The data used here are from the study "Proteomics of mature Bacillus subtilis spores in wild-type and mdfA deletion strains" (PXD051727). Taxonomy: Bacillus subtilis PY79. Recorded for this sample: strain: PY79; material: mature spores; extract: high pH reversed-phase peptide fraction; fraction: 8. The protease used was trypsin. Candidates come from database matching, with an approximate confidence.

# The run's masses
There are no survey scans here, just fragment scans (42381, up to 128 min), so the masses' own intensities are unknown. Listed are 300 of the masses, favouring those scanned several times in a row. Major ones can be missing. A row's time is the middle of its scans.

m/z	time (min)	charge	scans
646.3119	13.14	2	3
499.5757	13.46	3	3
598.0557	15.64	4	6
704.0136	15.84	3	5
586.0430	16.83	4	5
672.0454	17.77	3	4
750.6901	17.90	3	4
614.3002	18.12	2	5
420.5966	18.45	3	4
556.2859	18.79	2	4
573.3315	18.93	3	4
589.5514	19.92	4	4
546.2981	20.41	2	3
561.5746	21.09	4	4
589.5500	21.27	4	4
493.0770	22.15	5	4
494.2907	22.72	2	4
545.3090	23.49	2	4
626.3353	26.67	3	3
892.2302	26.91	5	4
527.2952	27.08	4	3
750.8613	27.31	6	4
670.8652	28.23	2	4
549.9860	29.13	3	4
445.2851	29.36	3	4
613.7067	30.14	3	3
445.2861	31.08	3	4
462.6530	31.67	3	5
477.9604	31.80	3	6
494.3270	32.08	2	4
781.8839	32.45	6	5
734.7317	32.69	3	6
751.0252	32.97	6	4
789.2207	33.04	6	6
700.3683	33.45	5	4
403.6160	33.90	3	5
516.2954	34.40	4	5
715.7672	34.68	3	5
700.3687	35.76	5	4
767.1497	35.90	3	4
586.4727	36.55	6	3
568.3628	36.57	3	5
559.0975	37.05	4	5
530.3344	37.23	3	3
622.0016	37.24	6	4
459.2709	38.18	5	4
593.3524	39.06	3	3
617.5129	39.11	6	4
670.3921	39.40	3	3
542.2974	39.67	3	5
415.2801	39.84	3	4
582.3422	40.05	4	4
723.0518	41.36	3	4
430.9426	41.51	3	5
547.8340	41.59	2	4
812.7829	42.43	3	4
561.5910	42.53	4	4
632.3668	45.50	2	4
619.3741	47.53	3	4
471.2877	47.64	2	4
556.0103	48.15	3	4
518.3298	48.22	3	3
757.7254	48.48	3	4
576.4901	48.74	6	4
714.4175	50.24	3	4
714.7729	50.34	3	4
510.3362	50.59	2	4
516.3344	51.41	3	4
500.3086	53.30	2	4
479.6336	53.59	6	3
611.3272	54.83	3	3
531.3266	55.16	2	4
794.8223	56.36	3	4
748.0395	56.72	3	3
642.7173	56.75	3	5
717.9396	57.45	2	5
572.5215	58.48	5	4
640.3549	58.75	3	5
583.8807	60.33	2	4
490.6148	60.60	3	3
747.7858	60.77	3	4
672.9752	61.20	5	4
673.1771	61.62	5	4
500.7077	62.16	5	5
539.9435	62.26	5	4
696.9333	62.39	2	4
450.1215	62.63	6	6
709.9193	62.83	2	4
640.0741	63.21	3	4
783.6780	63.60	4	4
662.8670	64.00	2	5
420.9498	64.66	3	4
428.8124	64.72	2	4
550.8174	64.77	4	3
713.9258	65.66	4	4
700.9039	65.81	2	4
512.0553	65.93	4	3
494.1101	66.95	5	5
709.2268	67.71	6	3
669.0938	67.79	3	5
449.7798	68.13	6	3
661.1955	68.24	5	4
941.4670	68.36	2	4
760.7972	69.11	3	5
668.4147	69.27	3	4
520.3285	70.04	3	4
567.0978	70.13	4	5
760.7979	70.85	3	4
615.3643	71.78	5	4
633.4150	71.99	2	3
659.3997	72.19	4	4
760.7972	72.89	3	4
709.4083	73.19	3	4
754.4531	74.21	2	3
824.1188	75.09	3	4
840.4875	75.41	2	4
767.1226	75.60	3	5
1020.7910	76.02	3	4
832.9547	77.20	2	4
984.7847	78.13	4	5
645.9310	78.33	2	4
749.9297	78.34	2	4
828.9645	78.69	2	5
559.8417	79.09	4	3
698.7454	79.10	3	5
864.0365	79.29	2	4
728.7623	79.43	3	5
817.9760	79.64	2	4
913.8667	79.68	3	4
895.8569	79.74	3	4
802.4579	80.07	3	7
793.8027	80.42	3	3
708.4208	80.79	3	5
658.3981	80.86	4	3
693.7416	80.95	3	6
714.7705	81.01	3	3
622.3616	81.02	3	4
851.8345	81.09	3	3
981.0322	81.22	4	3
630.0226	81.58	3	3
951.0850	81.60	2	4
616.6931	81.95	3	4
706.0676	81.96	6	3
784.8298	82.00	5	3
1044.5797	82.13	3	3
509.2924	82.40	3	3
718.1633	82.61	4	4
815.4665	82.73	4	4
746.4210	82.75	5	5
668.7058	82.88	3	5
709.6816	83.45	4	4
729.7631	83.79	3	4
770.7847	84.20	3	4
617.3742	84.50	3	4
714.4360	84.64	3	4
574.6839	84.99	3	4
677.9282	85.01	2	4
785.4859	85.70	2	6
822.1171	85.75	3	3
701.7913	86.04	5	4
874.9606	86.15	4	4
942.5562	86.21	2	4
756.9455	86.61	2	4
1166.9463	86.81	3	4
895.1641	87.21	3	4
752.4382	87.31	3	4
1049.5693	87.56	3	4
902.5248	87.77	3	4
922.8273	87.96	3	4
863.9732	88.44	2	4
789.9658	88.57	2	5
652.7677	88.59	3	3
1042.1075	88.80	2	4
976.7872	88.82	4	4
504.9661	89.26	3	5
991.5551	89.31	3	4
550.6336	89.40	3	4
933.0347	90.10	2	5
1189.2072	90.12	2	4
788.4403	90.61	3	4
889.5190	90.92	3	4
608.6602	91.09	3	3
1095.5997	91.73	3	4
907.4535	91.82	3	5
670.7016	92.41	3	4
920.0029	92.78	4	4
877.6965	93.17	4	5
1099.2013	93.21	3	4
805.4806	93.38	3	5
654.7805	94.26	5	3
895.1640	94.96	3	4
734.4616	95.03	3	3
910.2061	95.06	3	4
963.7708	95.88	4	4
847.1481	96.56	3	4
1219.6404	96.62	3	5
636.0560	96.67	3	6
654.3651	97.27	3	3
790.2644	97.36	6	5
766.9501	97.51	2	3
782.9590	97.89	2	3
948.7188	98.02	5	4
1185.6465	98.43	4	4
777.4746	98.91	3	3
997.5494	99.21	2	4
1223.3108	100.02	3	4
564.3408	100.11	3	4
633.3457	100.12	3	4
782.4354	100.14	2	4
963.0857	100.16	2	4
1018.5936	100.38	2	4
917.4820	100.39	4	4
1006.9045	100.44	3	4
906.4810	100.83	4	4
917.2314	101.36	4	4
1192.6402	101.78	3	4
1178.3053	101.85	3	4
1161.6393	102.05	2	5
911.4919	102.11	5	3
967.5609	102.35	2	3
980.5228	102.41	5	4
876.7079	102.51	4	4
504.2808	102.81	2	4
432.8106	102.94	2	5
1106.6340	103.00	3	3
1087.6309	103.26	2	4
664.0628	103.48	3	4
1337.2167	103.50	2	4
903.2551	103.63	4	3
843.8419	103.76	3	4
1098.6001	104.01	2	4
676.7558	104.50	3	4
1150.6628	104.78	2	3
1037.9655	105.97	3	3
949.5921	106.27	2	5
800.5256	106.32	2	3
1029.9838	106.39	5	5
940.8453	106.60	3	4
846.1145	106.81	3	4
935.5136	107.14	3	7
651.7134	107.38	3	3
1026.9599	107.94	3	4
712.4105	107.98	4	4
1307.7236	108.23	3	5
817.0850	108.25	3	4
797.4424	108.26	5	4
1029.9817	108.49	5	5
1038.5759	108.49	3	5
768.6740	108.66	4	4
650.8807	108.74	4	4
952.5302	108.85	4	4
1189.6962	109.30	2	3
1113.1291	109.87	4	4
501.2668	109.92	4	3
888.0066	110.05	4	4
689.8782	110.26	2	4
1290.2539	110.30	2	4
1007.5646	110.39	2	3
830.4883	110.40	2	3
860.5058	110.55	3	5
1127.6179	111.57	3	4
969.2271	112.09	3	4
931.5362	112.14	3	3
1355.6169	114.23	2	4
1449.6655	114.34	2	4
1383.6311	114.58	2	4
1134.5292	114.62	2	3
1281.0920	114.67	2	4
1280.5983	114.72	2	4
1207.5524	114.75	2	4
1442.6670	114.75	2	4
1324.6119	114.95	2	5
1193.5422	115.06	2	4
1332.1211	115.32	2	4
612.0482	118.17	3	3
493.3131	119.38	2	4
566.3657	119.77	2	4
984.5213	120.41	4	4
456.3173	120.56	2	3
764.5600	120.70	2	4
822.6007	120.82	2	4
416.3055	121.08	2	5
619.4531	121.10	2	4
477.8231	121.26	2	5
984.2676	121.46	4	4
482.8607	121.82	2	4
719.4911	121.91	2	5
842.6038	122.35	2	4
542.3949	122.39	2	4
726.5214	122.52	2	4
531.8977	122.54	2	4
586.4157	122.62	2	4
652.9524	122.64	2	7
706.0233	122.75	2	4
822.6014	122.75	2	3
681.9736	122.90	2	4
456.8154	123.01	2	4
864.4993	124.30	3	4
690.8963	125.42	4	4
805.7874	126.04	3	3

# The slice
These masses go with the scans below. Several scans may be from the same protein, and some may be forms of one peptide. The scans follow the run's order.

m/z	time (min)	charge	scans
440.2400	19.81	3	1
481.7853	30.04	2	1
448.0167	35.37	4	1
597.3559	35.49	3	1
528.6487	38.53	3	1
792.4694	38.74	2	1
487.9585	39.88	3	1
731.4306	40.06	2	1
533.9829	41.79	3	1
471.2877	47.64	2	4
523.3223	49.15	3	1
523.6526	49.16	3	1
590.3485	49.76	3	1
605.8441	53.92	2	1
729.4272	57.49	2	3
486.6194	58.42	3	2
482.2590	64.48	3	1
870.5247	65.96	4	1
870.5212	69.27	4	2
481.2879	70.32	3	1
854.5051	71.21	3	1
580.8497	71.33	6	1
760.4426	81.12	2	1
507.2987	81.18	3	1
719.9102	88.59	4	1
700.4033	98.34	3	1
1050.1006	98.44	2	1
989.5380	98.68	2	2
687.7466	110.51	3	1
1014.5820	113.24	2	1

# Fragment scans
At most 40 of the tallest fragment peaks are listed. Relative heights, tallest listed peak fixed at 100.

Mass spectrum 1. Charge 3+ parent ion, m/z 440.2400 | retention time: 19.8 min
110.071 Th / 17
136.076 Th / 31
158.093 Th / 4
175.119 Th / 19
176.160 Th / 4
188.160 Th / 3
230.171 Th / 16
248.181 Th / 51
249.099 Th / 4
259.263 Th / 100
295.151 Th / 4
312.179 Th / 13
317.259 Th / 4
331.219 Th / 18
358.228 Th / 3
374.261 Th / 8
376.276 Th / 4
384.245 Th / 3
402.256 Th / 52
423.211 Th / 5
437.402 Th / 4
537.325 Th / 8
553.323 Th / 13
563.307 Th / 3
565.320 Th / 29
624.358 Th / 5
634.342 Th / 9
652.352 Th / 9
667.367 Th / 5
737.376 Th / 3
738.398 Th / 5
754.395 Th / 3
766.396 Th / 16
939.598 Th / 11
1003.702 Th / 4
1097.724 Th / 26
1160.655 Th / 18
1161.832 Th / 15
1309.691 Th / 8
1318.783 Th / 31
Proposed sequence: (tmt)-TAYSNLQHR, near certain, 99%
Labelled peaks: 175.119 y1, 312.179 y2, 553.323 y4, 667.367 y5, 754.395 y6, 331.219 b1, 402.256 b2, 565.320 b3, 652.352 b4, 766.396 b5, 158.093 y1-NH3, 295.151 y2-NH3, 423.211 y3-NH3, 737.376 y6-NH3, 384.245 b2-H2O, 634.342 b4-H2O, 374.261 a2, 537.325 a3, 624.358 a4, 738.398 a5, 110.071 imm. H, 136.076 imm. Y, 230.171 intact tag

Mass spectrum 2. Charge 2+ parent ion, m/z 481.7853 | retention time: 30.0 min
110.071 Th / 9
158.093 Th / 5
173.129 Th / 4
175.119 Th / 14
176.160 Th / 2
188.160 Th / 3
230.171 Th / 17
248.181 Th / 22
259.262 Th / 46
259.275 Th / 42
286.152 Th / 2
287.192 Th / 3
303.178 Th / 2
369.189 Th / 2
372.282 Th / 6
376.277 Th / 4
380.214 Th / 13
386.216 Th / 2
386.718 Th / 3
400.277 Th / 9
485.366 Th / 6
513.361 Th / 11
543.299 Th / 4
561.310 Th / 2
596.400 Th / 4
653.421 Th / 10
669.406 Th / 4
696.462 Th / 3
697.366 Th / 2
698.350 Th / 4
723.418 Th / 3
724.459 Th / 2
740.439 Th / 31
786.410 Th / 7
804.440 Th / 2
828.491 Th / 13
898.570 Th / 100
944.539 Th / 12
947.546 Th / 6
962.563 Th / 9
Proposed sequence: (tmt)-GLLM(ox)GAR, very likely, 90%
Labelled peaks: 175.119 y1, 303.178 y3, 287.192 b1, 400.277 b2, 513.361 b3, 158.093 y1-NH3, 286.152 y3-NH3, 386.216 y4-CH4SO, 596.400 b4-CH4SO, 653.421 b5-CH4SO, 724.459 b6-CH4SO, 372.282 a2, 485.366 a3, 962.563 parent, 230.171 intact tag

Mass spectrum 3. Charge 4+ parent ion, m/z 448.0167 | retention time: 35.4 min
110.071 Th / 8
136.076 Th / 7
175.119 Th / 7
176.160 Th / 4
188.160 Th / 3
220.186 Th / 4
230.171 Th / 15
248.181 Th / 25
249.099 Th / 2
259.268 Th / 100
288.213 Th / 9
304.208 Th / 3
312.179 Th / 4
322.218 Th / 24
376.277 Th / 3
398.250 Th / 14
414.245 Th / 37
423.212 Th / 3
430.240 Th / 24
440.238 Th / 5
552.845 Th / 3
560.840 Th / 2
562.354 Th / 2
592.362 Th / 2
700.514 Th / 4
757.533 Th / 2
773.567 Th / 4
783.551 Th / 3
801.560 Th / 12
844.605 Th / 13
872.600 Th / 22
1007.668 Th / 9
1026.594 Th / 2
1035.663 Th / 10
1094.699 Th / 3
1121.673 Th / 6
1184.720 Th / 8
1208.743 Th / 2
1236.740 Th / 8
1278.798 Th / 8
Against scan 1, this peptide measures about 470.34 Da heavier. Recurring here: scan 1's y1 and y2. Shifted by that mass: that scan's b1 to 801.560 (b3 here), b2 to 872.600 (b4 here), b3 to 1035.663 (b5 here), b5 to 1236.740 (b7 here).
Proposed sequence: (tmt)-LK(tmt)TAYSNLQHR, near certain, 99%
Labelled peaks: 175.119 y1, 312.179 y2, 440.238 y3, 700.514 b2, 801.560 b3, 872.600 b4, 1035.663 b5, 1236.740 b7, 423.212 y3-NH3, 783.551 b3-H2O, 552.845 b6-H2O^2, 773.567 a3, 844.605 a4, 1007.668 a5, 1208.743 a7, 110.071 imm. H, 136.076 imm. Y, 230.171 intact tag

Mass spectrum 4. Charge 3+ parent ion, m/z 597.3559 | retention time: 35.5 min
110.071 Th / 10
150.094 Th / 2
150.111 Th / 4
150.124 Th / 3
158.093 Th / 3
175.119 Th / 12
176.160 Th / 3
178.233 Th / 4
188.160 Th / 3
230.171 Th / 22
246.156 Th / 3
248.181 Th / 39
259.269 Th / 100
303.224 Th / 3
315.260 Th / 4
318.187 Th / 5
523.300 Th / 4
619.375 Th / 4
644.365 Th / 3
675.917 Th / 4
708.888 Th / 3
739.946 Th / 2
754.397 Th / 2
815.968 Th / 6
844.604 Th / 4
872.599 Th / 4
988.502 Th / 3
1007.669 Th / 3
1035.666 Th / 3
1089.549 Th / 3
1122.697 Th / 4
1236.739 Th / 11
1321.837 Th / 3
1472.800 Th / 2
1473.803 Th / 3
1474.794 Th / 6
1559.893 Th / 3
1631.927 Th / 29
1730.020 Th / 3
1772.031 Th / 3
Proposed sequence: (tmt)-LK(tmt)TAYSNLQHR as its M+1 isotope, near certain, 99%
Labelled peaks: 175.119 y1, 754.397 y6, 988.502 y8, 1089.549 y9, 872.599 b4, 1035.666 b5, 1122.697 b6, 1236.739 b7, 158.093 y1-NH3, 315.260 a1, 844.604 a4, 1007.669 a5, 110.071 imm. H, 230.171 intact tag

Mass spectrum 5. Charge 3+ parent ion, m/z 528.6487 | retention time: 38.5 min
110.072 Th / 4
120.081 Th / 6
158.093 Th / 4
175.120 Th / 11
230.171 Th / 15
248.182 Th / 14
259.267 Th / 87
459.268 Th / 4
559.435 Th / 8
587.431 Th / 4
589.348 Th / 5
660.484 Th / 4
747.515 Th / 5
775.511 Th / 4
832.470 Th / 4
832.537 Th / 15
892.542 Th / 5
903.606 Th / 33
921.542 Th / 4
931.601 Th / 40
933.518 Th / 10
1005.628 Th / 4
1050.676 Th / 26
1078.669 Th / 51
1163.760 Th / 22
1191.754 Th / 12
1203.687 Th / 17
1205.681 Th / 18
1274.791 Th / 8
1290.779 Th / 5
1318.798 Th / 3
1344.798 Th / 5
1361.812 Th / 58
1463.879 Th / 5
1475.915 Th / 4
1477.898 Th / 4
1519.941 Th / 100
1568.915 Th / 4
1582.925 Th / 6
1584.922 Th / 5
Proposed sequence: (tmt)-K(tmt)TSGVFIM(ox)AR, near certain, 99%
Labelled peaks: 175.120 y1, 587.431 b1, 775.511 b3, 832.537 b4, 931.601 b5, 1078.669 b6, 1191.754 b7, 158.093 y1-NH3, 589.348 y5-CH4SO, 832.470 y8-CH4SO, 933.518 y9-CH4SO, 1274.791 b8-CH4SO, 559.435 a1, 660.484 a2, 747.515 a3, 903.606 a5, 1050.676 a6, 1163.760 a7, 120.081 imm. F, 230.171 intact tag

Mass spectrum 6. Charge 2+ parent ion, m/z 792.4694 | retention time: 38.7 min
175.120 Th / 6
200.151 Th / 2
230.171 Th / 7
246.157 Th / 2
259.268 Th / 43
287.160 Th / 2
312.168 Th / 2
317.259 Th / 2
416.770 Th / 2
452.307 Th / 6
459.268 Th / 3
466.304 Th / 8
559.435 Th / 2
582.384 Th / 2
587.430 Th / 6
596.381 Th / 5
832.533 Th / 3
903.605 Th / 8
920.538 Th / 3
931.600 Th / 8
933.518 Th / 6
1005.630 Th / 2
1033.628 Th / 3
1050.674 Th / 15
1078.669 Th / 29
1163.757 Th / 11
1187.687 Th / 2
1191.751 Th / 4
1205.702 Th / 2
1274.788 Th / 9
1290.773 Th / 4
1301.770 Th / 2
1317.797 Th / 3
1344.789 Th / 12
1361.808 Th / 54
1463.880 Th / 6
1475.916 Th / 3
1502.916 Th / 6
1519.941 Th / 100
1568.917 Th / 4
Same neutral mass as scan 5, at another charge and at about the same time. Shared peaks include that scan's b1, b4, b5, b6, b7 and y1.
Proposed sequence: (tmt)-K(tmt)TSGVFIM(ox)AR, near certain, 99%
Labelled peaks: 175.120 y1, 246.157 y2, 587.430 b1, 832.533 b4, 931.600 b5, 466.304 b5^2, 1078.669 b6, 1191.751 b7, 596.381 b7^2, 933.518 y9-CH4SO, 1274.788 b8-CH4SO, 559.435 a1, 903.605 a5, 1050.674 a6, 1163.757 a7, 230.171 intact tag

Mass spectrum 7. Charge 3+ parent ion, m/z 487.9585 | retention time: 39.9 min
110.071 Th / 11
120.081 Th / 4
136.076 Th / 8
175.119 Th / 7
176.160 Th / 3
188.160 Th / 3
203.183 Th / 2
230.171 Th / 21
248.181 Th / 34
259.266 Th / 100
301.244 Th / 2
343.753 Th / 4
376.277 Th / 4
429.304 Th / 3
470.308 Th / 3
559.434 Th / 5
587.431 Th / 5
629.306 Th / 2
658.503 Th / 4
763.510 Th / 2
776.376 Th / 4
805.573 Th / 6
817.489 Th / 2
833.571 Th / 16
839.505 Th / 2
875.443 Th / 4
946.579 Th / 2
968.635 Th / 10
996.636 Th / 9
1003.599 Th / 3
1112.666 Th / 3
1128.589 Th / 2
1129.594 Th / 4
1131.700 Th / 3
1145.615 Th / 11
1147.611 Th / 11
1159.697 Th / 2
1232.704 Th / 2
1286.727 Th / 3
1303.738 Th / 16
Proposed sequence: (tmt)-K(tmt)VFYYQR, near certain, 99%
Labelled peaks: 175.119 y1, 629.306 y4, 776.376 y5, 875.443 y6, 587.431 b1, 343.753 b2^2, 833.571 b3, 996.636 b4, 1159.697 b5, 559.434 a1, 658.503 a2, 805.573 a3, 968.635 a4, 1131.700 a5, 120.081 imm. F, 136.076 imm. Y, 230.171 intact tag

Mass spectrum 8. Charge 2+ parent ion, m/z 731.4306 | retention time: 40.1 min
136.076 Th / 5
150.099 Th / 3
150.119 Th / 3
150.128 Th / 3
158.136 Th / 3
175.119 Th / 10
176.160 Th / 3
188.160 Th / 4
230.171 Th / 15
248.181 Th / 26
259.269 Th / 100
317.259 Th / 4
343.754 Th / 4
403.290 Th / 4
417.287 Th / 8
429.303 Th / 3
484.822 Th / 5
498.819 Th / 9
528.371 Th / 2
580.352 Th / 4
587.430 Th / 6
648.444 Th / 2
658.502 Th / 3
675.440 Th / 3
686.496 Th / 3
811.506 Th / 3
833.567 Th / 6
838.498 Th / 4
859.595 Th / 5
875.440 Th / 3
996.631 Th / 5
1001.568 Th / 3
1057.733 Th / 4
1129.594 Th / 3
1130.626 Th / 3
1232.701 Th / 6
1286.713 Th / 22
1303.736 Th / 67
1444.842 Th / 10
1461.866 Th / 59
Same neutral mass as scan 7, at another charge and at about the same time. Recurring here: scan 7's b1, b3, b4, y1 and y6.
Proposed sequence: (tmt)-K(tmt)VFYYQR, very likely, 90%
Labelled peaks: 175.119 y1, 875.440 y6, 587.430 b1, 686.496 b2, 833.567 b3, 996.631 b4, 498.819 b4^2, 580.352 b5^2, 658.502 a2, 1461.866 parent, 136.076 imm. Y, 230.171 intact tag

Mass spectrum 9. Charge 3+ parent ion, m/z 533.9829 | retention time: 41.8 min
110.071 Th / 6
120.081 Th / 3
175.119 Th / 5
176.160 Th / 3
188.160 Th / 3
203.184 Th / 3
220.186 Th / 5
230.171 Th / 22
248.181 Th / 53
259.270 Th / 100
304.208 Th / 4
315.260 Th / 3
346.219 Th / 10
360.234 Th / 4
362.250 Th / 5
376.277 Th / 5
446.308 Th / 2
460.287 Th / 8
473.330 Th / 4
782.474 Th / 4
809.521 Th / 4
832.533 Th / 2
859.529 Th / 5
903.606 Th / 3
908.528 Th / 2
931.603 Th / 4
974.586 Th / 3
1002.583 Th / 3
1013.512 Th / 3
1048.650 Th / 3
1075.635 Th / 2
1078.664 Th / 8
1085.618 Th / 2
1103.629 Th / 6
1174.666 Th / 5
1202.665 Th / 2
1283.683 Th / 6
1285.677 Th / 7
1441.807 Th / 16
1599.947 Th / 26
Proposed sequence: (tmt)-K(tmt)TSGVFIM(diox)AR, toss-up, 40%
Labelled peaks: 175.119 y1, 1013.512 y9, 832.533 b4, 931.603 b5, 1078.664 b6, 903.606 a5, 120.081 imm. F, 230.171 intact tag

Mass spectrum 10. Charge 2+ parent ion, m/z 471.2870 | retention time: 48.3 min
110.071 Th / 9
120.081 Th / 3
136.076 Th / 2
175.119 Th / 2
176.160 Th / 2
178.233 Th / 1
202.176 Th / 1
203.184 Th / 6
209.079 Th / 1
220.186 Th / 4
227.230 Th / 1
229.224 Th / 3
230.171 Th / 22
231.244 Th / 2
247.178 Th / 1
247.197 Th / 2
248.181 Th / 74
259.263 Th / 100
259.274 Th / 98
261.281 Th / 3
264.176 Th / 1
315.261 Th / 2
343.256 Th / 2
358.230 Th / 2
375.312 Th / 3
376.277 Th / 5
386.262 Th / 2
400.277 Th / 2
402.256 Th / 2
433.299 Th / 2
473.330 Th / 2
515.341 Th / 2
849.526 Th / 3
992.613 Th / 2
Proposed sequence: not identified

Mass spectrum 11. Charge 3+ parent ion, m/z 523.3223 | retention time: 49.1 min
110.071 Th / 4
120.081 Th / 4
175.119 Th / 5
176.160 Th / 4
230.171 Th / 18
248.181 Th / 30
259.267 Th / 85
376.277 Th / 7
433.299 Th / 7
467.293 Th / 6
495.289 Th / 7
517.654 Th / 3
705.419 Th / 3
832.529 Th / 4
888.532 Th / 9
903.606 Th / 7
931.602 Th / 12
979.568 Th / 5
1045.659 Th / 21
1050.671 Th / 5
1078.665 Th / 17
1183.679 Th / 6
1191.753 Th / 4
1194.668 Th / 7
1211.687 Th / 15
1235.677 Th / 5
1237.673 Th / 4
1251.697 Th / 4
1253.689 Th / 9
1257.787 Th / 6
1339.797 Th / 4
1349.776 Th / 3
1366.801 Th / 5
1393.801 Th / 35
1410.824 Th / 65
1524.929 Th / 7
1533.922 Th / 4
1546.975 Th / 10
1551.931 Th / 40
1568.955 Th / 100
Compared with scan 6, this peptide measures about 15.98 Da lighter. The peaks in common include scan 6's b4, b5, b6, b7 and y1.
Proposed sequence: (tmt)-K(tmt)TSGVFIMAR, very likely, 90%
Labelled peaks: 175.119 y1, 832.529 b4, 931.602 b5, 1078.665 b6, 1191.753 b7, 903.606 a5, 1050.671 a6, 120.081 imm. F, 230.171 intact tag

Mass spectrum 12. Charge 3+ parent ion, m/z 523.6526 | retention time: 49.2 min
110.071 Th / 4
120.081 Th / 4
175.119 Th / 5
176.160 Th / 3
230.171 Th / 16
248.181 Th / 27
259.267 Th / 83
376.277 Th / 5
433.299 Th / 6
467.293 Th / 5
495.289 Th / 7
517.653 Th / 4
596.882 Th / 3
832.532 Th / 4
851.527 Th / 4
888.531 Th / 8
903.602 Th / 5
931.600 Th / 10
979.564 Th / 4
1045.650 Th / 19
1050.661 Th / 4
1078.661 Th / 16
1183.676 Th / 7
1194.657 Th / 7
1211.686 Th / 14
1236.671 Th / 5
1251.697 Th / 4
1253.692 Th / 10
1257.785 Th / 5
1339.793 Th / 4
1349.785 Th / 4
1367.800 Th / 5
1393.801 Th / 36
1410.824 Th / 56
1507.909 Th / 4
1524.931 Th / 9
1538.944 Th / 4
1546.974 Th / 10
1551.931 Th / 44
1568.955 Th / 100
Proposed sequence: (tmt)-K(tmt)TSGVFIMAR as its M+1 isotope, likely, 65%
Labelled peaks: 175.119 y1, 832.532 b4, 931.600 b5, 1078.661 b6, 903.602 a5, 120.081 imm. F, 230.171 intact tag

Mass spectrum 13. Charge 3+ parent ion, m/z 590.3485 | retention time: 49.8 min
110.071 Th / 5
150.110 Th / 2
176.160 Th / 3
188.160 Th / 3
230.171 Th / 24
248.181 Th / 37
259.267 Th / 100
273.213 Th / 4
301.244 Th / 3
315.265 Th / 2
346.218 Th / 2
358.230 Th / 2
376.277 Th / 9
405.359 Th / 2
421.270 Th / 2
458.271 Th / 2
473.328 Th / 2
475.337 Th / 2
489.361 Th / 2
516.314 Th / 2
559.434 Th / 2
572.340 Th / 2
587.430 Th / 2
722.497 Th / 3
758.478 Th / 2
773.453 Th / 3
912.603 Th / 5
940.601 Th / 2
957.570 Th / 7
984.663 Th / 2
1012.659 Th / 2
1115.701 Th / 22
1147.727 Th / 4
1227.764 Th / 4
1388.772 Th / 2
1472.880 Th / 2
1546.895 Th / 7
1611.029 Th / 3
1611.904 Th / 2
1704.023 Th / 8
Proposed sequence: unassigned

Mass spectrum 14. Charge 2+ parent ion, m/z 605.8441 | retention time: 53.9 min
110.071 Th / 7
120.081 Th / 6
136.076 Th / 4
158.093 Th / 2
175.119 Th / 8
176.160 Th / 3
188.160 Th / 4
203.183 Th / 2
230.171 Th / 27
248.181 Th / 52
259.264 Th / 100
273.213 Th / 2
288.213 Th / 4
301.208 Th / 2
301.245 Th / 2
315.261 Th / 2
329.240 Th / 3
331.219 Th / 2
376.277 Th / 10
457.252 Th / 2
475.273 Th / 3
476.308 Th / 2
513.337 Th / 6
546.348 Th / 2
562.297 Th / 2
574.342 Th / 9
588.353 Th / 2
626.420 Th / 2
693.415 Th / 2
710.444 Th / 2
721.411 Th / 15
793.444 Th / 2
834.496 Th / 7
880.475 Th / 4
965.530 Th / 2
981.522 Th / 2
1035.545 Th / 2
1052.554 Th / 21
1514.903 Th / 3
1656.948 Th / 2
Against scan 11, the neutral mass is about 357.27 Da lighter. Shared peaks include that scan's y1. Moved by the same mass: that scan's b5 to 574.342 (b4 here), b7 to 834.496 (b6 here).
Proposed sequence: (tmt)-TSGVFIMAR, near certain, 99%
Labelled peaks: 175.119 y1, 793.444 y7, 880.475 y8, 331.219 b1, 475.273 b3, 574.342 b4, 721.411 b5, 834.496 b6, 965.530 b7, 158.093 y1-NH3, 546.348 a4, 693.415 a5, 120.081 imm. F, 230.171 intact tag

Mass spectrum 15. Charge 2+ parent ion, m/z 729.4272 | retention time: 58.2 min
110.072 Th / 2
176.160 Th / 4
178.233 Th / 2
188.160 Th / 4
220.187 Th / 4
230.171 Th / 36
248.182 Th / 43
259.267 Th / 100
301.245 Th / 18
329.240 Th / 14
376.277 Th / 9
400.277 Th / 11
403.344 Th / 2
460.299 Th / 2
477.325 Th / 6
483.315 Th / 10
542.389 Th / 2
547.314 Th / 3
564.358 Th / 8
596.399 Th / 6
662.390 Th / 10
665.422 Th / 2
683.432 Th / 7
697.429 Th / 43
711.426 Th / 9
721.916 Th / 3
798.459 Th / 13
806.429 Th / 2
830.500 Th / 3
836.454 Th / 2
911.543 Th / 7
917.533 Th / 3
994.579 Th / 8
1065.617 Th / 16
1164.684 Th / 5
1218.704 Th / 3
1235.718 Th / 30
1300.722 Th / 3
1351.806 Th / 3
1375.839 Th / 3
Proposed sequence: (tmt)-VAM(ox)LSFSTK(tmt), near certain, 99%
Labelled peaks: 376.277 y1, 477.325 y2, 564.358 y3, 711.426 y4, 798.459 y5, 911.543 y6, 329.240 b1, 400.277 b2, 547.314 b3, 460.299 y2-NH3, 994.579 y7-CH4SO, 1065.617 y8-CH4SO, 483.315 b3-CH4SO, 596.399 b4-CH4SO, 683.432 b5-CH4SO, 830.500 b6-CH4SO, 917.533 b7-CH4SO, 301.245 a1, 697.429 parent-CH4SO^2, 230.171 intact tag

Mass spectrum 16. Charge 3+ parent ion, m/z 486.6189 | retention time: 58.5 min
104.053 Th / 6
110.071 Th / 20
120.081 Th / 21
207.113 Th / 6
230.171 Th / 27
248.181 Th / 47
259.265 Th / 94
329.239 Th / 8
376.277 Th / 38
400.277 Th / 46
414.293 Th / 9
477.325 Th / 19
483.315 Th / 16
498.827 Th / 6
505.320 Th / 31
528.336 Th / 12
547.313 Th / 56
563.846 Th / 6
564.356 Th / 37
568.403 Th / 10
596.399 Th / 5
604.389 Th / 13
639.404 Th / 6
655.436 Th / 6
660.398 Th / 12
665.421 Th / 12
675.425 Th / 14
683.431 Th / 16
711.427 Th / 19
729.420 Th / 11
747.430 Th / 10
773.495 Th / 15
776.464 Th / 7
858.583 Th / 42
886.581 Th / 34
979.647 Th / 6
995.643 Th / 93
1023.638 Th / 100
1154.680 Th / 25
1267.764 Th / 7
Same neutral mass as scan 15, in a different charge state and at about the same time. Shared peaks include scan 15's b1, b2, b3, y1, y2, y3 and y4.
Proposed sequence: (tmt)-VAM(ox)LSFSTK(tmt), near certain, 99%
Labelled peaks: 376.277 y1, 477.325 y2, 564.356 y3, 711.427 y4, 329.239 b1, 400.277 b2, 547.313 b3, 660.398 b4, 747.430 b5, 483.315 b3-CH4SO, 596.399 b4-CH4SO, 683.431 b5-CH4SO, 729.420 b5-H2O, 104.053 imm. M, 120.081 imm. F, 230.171 intact tag

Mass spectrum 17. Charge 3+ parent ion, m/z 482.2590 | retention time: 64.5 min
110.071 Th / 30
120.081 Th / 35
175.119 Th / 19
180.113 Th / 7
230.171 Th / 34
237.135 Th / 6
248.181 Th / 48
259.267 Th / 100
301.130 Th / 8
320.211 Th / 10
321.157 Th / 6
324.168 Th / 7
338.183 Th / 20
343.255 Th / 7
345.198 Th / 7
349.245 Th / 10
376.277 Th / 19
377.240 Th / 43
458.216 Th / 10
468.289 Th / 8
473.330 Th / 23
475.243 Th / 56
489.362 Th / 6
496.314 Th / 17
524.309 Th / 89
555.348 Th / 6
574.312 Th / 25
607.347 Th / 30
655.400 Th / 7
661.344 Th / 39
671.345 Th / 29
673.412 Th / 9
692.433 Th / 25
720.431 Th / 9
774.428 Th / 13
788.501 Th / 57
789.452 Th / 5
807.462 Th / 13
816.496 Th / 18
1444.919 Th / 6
Proposed sequence: (tmt)-FFM(ox)LSVHYR, near certain, 99%
Labelled peaks: 175.119 y1, 338.183 y2, 475.243 y3, 574.312 y4, 661.344 y5, 774.428 y6, 377.240 b1, 524.309 b2, 671.345 b3, 321.157 y2-NH3, 458.216 y3-NH3, 607.347 b3-CH4SO, 720.431 b4-CH4SO, 807.462 b5-CH4SO, 349.245 a1, 496.314 a2, 237.135 internal-VH, 301.130 internal-HY, 324.168 internal-SVH, 110.071 imm. H, 120.081 imm. F, 230.171 intact tag

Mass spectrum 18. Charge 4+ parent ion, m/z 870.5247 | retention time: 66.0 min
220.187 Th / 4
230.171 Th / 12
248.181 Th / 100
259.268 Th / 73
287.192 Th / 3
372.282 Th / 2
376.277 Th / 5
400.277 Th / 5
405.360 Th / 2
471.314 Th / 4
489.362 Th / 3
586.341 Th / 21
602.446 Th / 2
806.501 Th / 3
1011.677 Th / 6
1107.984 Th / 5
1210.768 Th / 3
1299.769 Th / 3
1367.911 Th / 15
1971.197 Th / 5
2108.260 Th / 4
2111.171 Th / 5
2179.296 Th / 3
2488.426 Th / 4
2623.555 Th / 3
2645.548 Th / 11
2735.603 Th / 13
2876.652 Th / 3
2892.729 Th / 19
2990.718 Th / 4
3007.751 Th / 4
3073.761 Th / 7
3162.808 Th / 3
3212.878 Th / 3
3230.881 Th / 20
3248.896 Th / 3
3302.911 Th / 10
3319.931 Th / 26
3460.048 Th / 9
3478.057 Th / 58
Proposed sequence: (tmt)-GLADGLVSGAAHSTADTVRPALQIIK(tmt)TK(tmt) as its M+1 isotope, toss-up, 60%
Labelled peaks: 376.277 y1, 2623.555 y21, 2892.729 y24, 3007.751 y25, 287.192 b1, 400.277 b2, 471.314 b3, 586.341 b4, 2990.718 y25-NH3, 372.282 a2, 3478.057 parent, 230.171 intact tag

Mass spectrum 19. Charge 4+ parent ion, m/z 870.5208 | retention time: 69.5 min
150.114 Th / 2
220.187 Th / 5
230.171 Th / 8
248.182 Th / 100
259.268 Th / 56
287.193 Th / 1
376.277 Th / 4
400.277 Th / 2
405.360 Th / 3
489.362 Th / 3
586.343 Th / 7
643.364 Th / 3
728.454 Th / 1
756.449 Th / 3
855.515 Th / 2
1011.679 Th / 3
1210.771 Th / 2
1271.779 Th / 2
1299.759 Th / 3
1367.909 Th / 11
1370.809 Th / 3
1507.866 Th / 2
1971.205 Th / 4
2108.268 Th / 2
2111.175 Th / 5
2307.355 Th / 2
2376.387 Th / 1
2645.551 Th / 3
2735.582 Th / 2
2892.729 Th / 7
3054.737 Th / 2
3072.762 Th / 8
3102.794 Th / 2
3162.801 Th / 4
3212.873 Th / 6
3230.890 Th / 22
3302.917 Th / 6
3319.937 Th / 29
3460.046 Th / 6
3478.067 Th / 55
Proposed sequence: (tmt)-GLADGLVSGAAHSTADTVRPALQIIK(tmt)TK(tmt) as its M+1 isotope, very likely, 90%
Labelled peaks: 376.277 y1, 2892.729 y24, 287.193 b1, 400.277 b2, 586.343 b4, 643.364 b5, 756.449 b6, 855.515 b7, 3102.794 b27, 728.454 a6, 3478.067 parent, 230.171 intact tag

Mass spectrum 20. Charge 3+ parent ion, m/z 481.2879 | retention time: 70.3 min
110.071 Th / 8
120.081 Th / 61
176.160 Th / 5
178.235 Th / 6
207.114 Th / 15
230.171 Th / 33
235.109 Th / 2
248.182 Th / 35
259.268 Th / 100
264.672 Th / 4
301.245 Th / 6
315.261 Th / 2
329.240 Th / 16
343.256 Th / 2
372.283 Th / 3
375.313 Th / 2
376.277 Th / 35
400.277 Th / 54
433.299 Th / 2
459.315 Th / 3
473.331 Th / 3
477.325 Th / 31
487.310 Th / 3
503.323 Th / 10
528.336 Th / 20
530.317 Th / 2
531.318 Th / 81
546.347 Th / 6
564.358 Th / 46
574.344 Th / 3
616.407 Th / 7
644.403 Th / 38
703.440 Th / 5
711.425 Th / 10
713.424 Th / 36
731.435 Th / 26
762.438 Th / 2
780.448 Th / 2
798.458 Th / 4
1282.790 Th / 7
Compared with scan 16, this peptide measures about 15.99 Da lighter. Recurring here: that scan's b1, b2, y1, y2, y3 and y4. Shifted by that mass: scan 16's b3 to 531.318, b4 to 644.403, b5 to 731.435.
Proposed sequence: (tmt)-VAMLSFSTK(tmt), near certain, 99%
Labelled peaks: 376.277 y1, 477.325 y2, 564.358 y3, 711.425 y4, 798.458 y5, 329.240 b1, 400.277 b2, 531.318 b3, 644.403 b4, 731.435 b5, 459.315 y2-H2O, 546.347 y3-H2O, 780.448 y5-H2O, 713.424 b5-H2O, 301.245 a1, 372.283 a2, 503.323 a3, 616.407 a4, 703.440 a5, 207.114 internal-SF-CO, 235.109 internal-SF, 120.081 imm. F, 230.171 intact tag

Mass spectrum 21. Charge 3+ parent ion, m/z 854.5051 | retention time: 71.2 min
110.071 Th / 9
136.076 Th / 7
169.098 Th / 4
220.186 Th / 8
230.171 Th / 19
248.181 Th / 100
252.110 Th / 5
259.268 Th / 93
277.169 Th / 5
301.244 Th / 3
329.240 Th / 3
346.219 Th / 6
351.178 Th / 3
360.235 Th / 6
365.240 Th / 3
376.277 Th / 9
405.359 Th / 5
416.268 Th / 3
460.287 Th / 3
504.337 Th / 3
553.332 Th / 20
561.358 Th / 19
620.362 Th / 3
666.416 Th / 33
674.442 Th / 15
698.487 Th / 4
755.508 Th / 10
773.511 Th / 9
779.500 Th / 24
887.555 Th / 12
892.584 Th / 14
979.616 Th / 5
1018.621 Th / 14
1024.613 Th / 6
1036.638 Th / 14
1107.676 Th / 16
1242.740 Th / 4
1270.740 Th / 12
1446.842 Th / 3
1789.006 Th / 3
Proposed sequence: (tmt)-VSHLILSGAYPAVHNVIGQK(tmt), near certain, 99%
Labelled peaks: 376.277 y1, 504.337 y2, 561.358 y3, 674.442 y4, 773.511 y5, 887.555 y6, 1024.613 y7, 329.240 b1, 416.268 b2, 553.332 b3, 277.169 b3^2, 666.416 b4, 779.500 b5, 892.584 b6, 979.616 b7, 1036.638 b8, 1107.676 b9, 1270.740 b10, 1789.006 b15, 1018.621 b8-H2O, 301.244 a1, 1242.740 a10, 169.098 internal-PA, 252.110 internal-HN, 351.178 internal-VHN, 110.071 imm. H, 136.076 imm. Y, 230.171 intact tag

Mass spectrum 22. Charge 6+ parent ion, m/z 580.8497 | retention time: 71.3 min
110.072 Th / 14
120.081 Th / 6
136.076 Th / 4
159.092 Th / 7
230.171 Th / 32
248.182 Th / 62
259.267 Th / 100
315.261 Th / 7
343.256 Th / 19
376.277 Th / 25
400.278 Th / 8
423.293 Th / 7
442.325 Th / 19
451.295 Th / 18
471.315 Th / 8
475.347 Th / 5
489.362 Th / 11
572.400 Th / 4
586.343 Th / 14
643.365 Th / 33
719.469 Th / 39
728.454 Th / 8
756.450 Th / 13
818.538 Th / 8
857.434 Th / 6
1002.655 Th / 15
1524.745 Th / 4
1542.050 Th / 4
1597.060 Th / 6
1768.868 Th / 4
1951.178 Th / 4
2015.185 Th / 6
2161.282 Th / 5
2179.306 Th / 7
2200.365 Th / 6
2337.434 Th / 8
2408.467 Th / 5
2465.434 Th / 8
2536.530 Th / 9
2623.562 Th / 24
Proposed sequence: (tmt)-GLADGLVSGAAHSTADTVRPALQIIK(tmt)TK(tmt) as its M+2 isotope, very likely, 90%
Labelled peaks: 376.277 y1, 2200.365 y16, 2337.434 y17, 2408.467 y18, 2536.530 y20, 2623.562 y21, 400.278 b2, 471.315 b3, 586.343 b4, 643.365 b5, 756.450 b6, 728.454 a6, 572.400 internal-IK(tmt)T, 110.072 imm. H, 230.171 intact tag

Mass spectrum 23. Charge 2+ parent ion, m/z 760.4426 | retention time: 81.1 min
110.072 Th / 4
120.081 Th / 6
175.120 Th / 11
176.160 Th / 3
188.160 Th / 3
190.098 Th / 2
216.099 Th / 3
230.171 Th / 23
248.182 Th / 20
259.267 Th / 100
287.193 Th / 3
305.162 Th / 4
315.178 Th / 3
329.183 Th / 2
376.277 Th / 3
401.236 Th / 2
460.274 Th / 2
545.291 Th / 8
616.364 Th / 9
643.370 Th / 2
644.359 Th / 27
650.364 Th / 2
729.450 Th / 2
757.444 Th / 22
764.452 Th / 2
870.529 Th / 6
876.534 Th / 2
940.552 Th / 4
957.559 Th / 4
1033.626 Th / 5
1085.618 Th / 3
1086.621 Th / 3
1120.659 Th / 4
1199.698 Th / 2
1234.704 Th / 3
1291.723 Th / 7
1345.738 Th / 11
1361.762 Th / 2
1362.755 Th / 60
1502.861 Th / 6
Proposed sequence: (tmt)-GNSGVILSQLFR, near certain, 99%
Labelled peaks: 175.120 y1, 650.364 y5, 876.534 y7, 287.193 b1, 401.236 b2, 545.291 b4, 644.359 b5, 757.444 b6, 870.529 b7, 957.559 b8, 1085.618 b9, 305.162 y2-NH3, 460.274 a3, 616.364 a5, 729.450 a6, 329.183 internal-LSQ, 120.081 imm. F, 230.171 intact tag, 1086.621 b9 iso1

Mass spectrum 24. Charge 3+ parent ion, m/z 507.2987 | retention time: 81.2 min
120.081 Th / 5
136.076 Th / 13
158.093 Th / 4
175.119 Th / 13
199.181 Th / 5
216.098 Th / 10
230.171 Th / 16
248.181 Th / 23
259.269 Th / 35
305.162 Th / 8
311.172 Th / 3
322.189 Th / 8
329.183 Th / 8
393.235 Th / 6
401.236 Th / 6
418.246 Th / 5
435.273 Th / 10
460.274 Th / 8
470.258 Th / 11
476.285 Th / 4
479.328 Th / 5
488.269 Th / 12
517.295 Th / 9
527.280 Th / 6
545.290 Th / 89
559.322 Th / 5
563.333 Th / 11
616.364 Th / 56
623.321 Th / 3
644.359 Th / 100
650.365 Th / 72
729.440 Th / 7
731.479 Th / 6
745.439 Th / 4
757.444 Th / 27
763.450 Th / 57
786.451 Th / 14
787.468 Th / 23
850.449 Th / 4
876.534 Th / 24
Same neutral mass as scan 23, at another charge and at about the same time. Recurring here: that scan's b2, b4, b5, b6, y1, y5 and y7.
Proposed sequence: (tmt)-GNSGVILSQLFR, near certain, 99%
Labelled peaks: 175.119 y1, 322.189 y2, 435.273 y3, 563.333 y4, 650.365 y5, 763.450 y6, 876.534 y7, 401.236 b2, 488.269 b3, 545.290 b4, 644.359 b5, 757.444 b6, 158.093 y1-NH3, 305.162 y2-NH3, 418.246 y3-NH3, 745.439 y6-H2O, 470.258 b3-H2O, 527.280 b4-H2O, 460.274 a3, 517.295 a4, 616.364 a5, 216.098 internal-SQ, 311.172 internal-LSQ-H2O, 329.183 internal-LSQ, 120.081 imm. F, 230.171 intact tag

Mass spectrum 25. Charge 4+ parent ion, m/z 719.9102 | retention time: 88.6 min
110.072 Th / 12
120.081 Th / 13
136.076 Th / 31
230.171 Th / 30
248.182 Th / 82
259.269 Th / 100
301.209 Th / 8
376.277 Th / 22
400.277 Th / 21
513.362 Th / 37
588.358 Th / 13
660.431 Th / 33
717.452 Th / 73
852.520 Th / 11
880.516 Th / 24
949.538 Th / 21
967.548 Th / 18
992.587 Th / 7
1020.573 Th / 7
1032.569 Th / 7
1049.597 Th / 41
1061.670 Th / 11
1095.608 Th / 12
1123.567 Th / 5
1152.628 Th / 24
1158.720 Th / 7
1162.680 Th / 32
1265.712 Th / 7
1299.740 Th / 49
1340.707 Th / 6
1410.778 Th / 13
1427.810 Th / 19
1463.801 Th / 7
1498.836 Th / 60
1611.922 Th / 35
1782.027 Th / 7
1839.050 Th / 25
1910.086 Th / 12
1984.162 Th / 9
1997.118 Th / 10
Proposed sequence: (tmt)-AVLFGYSAGGLIAQHIGFTRPDK(tmt), near certain, 99%
Labelled peaks: 376.277 y1, 588.358 y3, 1049.597 y7, 1162.680 y8, 1299.740 y9, 1427.810 y10, 1498.836 y11, 1611.922 y12, 1782.027 y14, 1839.050 y15, 1910.086 y16, 1997.118 y17, 301.209 b1, 400.277 b2, 513.362 b3, 660.431 b4, 717.452 b5, 880.516 b6, 967.548 b7, 1095.608 b9, 1152.628 b10, 1265.712 b11, 1032.569 y7-NH3, 1410.778 y10-NH3, 949.538 b7-H2O, 1020.573 b8-H2O, 852.520 a6, 110.072 imm. H, 120.081 imm. F, 136.076 imm. Y, 230.171 intact tag

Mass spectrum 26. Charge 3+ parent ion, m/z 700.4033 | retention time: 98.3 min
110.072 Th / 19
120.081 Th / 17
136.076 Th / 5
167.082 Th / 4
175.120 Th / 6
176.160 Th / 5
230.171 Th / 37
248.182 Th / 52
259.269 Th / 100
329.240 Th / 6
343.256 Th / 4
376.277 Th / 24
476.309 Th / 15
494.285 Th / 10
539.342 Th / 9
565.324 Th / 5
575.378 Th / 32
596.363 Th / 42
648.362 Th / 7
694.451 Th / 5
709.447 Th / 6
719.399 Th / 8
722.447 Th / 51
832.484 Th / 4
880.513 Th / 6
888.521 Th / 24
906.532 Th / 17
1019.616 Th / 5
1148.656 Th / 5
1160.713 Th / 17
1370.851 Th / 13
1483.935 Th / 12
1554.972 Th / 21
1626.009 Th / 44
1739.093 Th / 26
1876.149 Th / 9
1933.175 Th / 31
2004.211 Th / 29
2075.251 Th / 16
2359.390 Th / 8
Proposed sequence: (tmt)-VFVFPSLEAGNIGYK(tmt), near certain, 99%
Labelled peaks: 376.277 y1, 539.342 y2, 596.363 y3, 709.447 y4, 880.513 y6, 329.240 b1, 476.309 b2, 575.378 b3, 722.447 b4, 906.532 b6, 1019.616 b7, 1148.656 b8, 888.521 b6-H2O, 694.451 a4, 120.081 imm. F, 136.076 imm. Y, 230.171 intact tag

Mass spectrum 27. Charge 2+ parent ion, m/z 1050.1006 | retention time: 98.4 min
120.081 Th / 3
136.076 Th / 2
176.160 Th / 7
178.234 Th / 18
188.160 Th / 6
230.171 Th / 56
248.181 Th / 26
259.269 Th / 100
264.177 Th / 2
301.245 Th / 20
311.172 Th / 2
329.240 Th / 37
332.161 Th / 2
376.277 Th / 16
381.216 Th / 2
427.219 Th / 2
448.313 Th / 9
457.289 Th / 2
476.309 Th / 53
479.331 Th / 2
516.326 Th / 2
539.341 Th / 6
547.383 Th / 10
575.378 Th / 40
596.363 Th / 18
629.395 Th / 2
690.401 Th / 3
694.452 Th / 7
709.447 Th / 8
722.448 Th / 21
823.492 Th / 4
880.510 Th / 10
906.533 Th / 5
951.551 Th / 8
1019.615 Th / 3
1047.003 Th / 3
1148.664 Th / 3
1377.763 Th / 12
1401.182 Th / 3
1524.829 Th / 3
Same neutral mass as scan 26, in a different charge state and at about the same time. Recurring here: that scan's b6, b7, b8, y1, y2, y3, y4 and y6.
Proposed sequence: (tmt)-VFVFPSLEAGNIGYK(tmt), near certain, 99%
Labelled peaks: 376.277 y1, 539.341 y2, 596.363 y3, 709.447 y4, 823.492 y5, 880.510 y6, 951.551 y7, 1377.763 y11, 1524.829 y12, 329.240 b1, 476.309 b2, 575.378 b3, 722.448 b4, 906.533 b6, 1019.615 b7, 1148.664 b8, 301.245 a1, 448.313 a2, 547.383 a3, 694.452 a4, 332.161 internal-FPS, 427.219 internal-PSLE, 120.081 imm. F, 136.076 imm. Y, 230.171 intact tag

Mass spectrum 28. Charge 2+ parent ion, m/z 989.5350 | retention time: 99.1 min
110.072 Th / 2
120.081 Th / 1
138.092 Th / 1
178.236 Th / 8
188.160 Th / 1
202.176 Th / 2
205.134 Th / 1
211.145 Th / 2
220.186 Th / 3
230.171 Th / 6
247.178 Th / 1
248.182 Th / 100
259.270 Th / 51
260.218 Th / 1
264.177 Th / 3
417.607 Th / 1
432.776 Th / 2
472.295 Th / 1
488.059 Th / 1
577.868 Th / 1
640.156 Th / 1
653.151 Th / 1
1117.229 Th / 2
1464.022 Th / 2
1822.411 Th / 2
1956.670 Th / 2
Proposed sequence: no reliable match

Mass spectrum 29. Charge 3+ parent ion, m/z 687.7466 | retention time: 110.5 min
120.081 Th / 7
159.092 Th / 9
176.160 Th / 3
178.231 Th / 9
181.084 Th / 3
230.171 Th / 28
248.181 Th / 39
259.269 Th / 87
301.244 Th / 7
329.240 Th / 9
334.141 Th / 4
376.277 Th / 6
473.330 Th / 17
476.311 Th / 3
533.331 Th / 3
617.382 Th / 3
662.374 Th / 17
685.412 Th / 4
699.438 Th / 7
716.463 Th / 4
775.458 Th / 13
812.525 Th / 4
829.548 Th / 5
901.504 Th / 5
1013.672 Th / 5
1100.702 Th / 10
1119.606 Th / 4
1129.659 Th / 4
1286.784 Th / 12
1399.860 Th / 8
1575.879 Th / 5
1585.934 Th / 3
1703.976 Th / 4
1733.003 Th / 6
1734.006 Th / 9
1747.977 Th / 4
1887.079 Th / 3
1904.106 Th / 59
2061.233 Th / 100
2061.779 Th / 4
Proposed sequence: (tmt)-VFGEIWSALLSRPK(tmt), near certain, 99%
Labelled peaks: 376.277 y1, 473.330 y2, 716.463 y4, 829.548 y5, 1013.672 y7, 1100.702 y8, 1286.784 y9, 1399.860 y10, 1585.934 y12, 1733.003 y13, 329.240 b1, 476.311 b2, 533.331 b3, 662.374 b4, 775.458 b5, 1119.606 b8, 699.438 y4-NH3, 812.525 y5-NH3, 301.244 a1, 2061.233 parent, 334.141 internal-FGE, 120.081 imm. F, 159.092 imm. W, 230.171 intact tag, 1734.006 y13 iso1

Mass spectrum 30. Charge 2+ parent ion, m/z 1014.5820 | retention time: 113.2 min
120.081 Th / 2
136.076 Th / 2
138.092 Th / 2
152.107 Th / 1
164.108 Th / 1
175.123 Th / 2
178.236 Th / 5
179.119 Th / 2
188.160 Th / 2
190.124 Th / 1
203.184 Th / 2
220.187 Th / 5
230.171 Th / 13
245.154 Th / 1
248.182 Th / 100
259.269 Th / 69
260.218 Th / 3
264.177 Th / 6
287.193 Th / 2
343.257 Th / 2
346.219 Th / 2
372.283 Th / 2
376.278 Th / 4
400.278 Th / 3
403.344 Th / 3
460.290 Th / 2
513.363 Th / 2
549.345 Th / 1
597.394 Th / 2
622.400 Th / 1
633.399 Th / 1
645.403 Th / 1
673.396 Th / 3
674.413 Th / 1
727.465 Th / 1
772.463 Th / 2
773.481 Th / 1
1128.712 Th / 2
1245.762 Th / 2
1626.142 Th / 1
Proposed sequence: (tmt)-GLLC(cam)VYEGFLASLK(tmt), very likely, 90%
Labelled peaks: 376.278 y1, 287.193 b1, 400.278 b2, 513.363 b3, 673.396 b4, 772.463 b5, 372.283 a2, 645.403 a4, 120.081 imm. F, 136.076 imm. Y, 230.171 intact tag

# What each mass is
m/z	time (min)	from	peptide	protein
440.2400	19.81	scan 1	(tmt)-TAYSNLQHR	cysS
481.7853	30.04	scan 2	(tmt)-GLLM(ox)GAR	yloV
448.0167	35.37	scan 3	(tmt)-LK(tmt)TAYSNLQHR	cysS
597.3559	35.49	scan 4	(tmt)-LK(tmt)TAYSNLQHR as its M+1 isotope	cysS
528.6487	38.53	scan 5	(tmt)-K(tmt)TSGVFIM(ox)AR	pta
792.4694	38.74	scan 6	(tmt)-K(tmt)TSGVFIM(ox)AR	pta
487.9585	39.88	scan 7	(tmt)-K(tmt)VFYYQR	yvaM
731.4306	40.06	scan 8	(tmt)-K(tmt)VFYYQR	yvaM
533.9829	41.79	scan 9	(tmt)-K(tmt)TSGVFIM(diox)AR (only a guess)	pta, if the peptide is right
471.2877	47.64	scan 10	no label	-
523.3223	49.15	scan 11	(tmt)-K(tmt)TSGVFIMAR	pta
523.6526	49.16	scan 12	(tmt)-K(tmt)TSGVFIMAR as its M+1 isotope (uncertain)	pta, if the peptide is right
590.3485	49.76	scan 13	no label	-
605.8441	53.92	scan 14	(tmt)-TSGVFIMAR	pta
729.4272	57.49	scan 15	(tmt)-VAM(ox)LSFSTK(tmt)	pta
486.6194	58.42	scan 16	(tmt)-VAM(ox)LSFSTK(tmt)	pta
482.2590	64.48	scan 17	(tmt)-FFM(ox)LSVHYR	cysS
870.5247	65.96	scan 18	(tmt)-GLADGLVSGAAHSTADTVRPALQIIK(tmt)TK(tmt) as its M+1 isotope (uncertain)	pta, if the peptide is right
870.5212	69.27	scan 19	(tmt)-GLADGLVSGAAHSTADTVRPALQIIK(tmt)TK(tmt) as its M+1 isotope	pta
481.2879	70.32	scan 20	(tmt)-VAMLSFSTK(tmt)	pta
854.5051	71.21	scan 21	(tmt)-VSHLILSGAYPAVHNVIGQK(tmt)	yvaM
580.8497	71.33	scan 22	(tmt)-GLADGLVSGAAHSTADTVRPALQIIK(tmt)TK(tmt) as its M+2 isotope	pta
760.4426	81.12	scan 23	(tmt)-GNSGVILSQLFR	yloV
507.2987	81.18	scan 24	(tmt)-GNSGVILSQLFR	yloV
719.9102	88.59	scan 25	(tmt)-AVLFGYSAGGLIAQHIGFTRPDK(tmt)	yvaM
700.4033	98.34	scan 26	(tmt)-VFVFPSLEAGNIGYK(tmt)	pta
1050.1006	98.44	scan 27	(tmt)-VFVFPSLEAGNIGYK(tmt)	pta
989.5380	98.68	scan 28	no label	-
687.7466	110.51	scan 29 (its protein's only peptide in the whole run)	(tmt)-VFGEIWSALLSRPK(tmt)	ywqB (rests on one peptide)
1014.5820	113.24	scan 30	(tmt)-GLLC(cam)VYEGFLASLK(tmt)	yloV

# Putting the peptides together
- Scans 1, 3, 4 and 17: 3 peptides of Cysteine--tRNA ligase (cysS, Q06752). These scans cover residues 291-299 and 319-329 of its 466 residues.
- Scans 2, 23, 24 and 30: 3 peptides of Protein YloV (yloV, O34751). These scans cover residues 75-93 and 191-204 of its 553 residues.
- Scans 5, 6, 11, 14, 15, 16, 19, 20, 22, 26 and 27: 5 peptides of Phosphate acetyltransferase (pta, P39646). These scans cover residues 116-143, 148-157, 198-206 and 263-277 of its 323 residues. Scans 9, 12 and 18 may belong here too.
- Scans 7, 8, 21 and 25: 3 peptides of AB hydrolase superfamily protein YvaM (yvaM, O32234). These scans cover residues 34-40 and 87-129 of its 256 residues.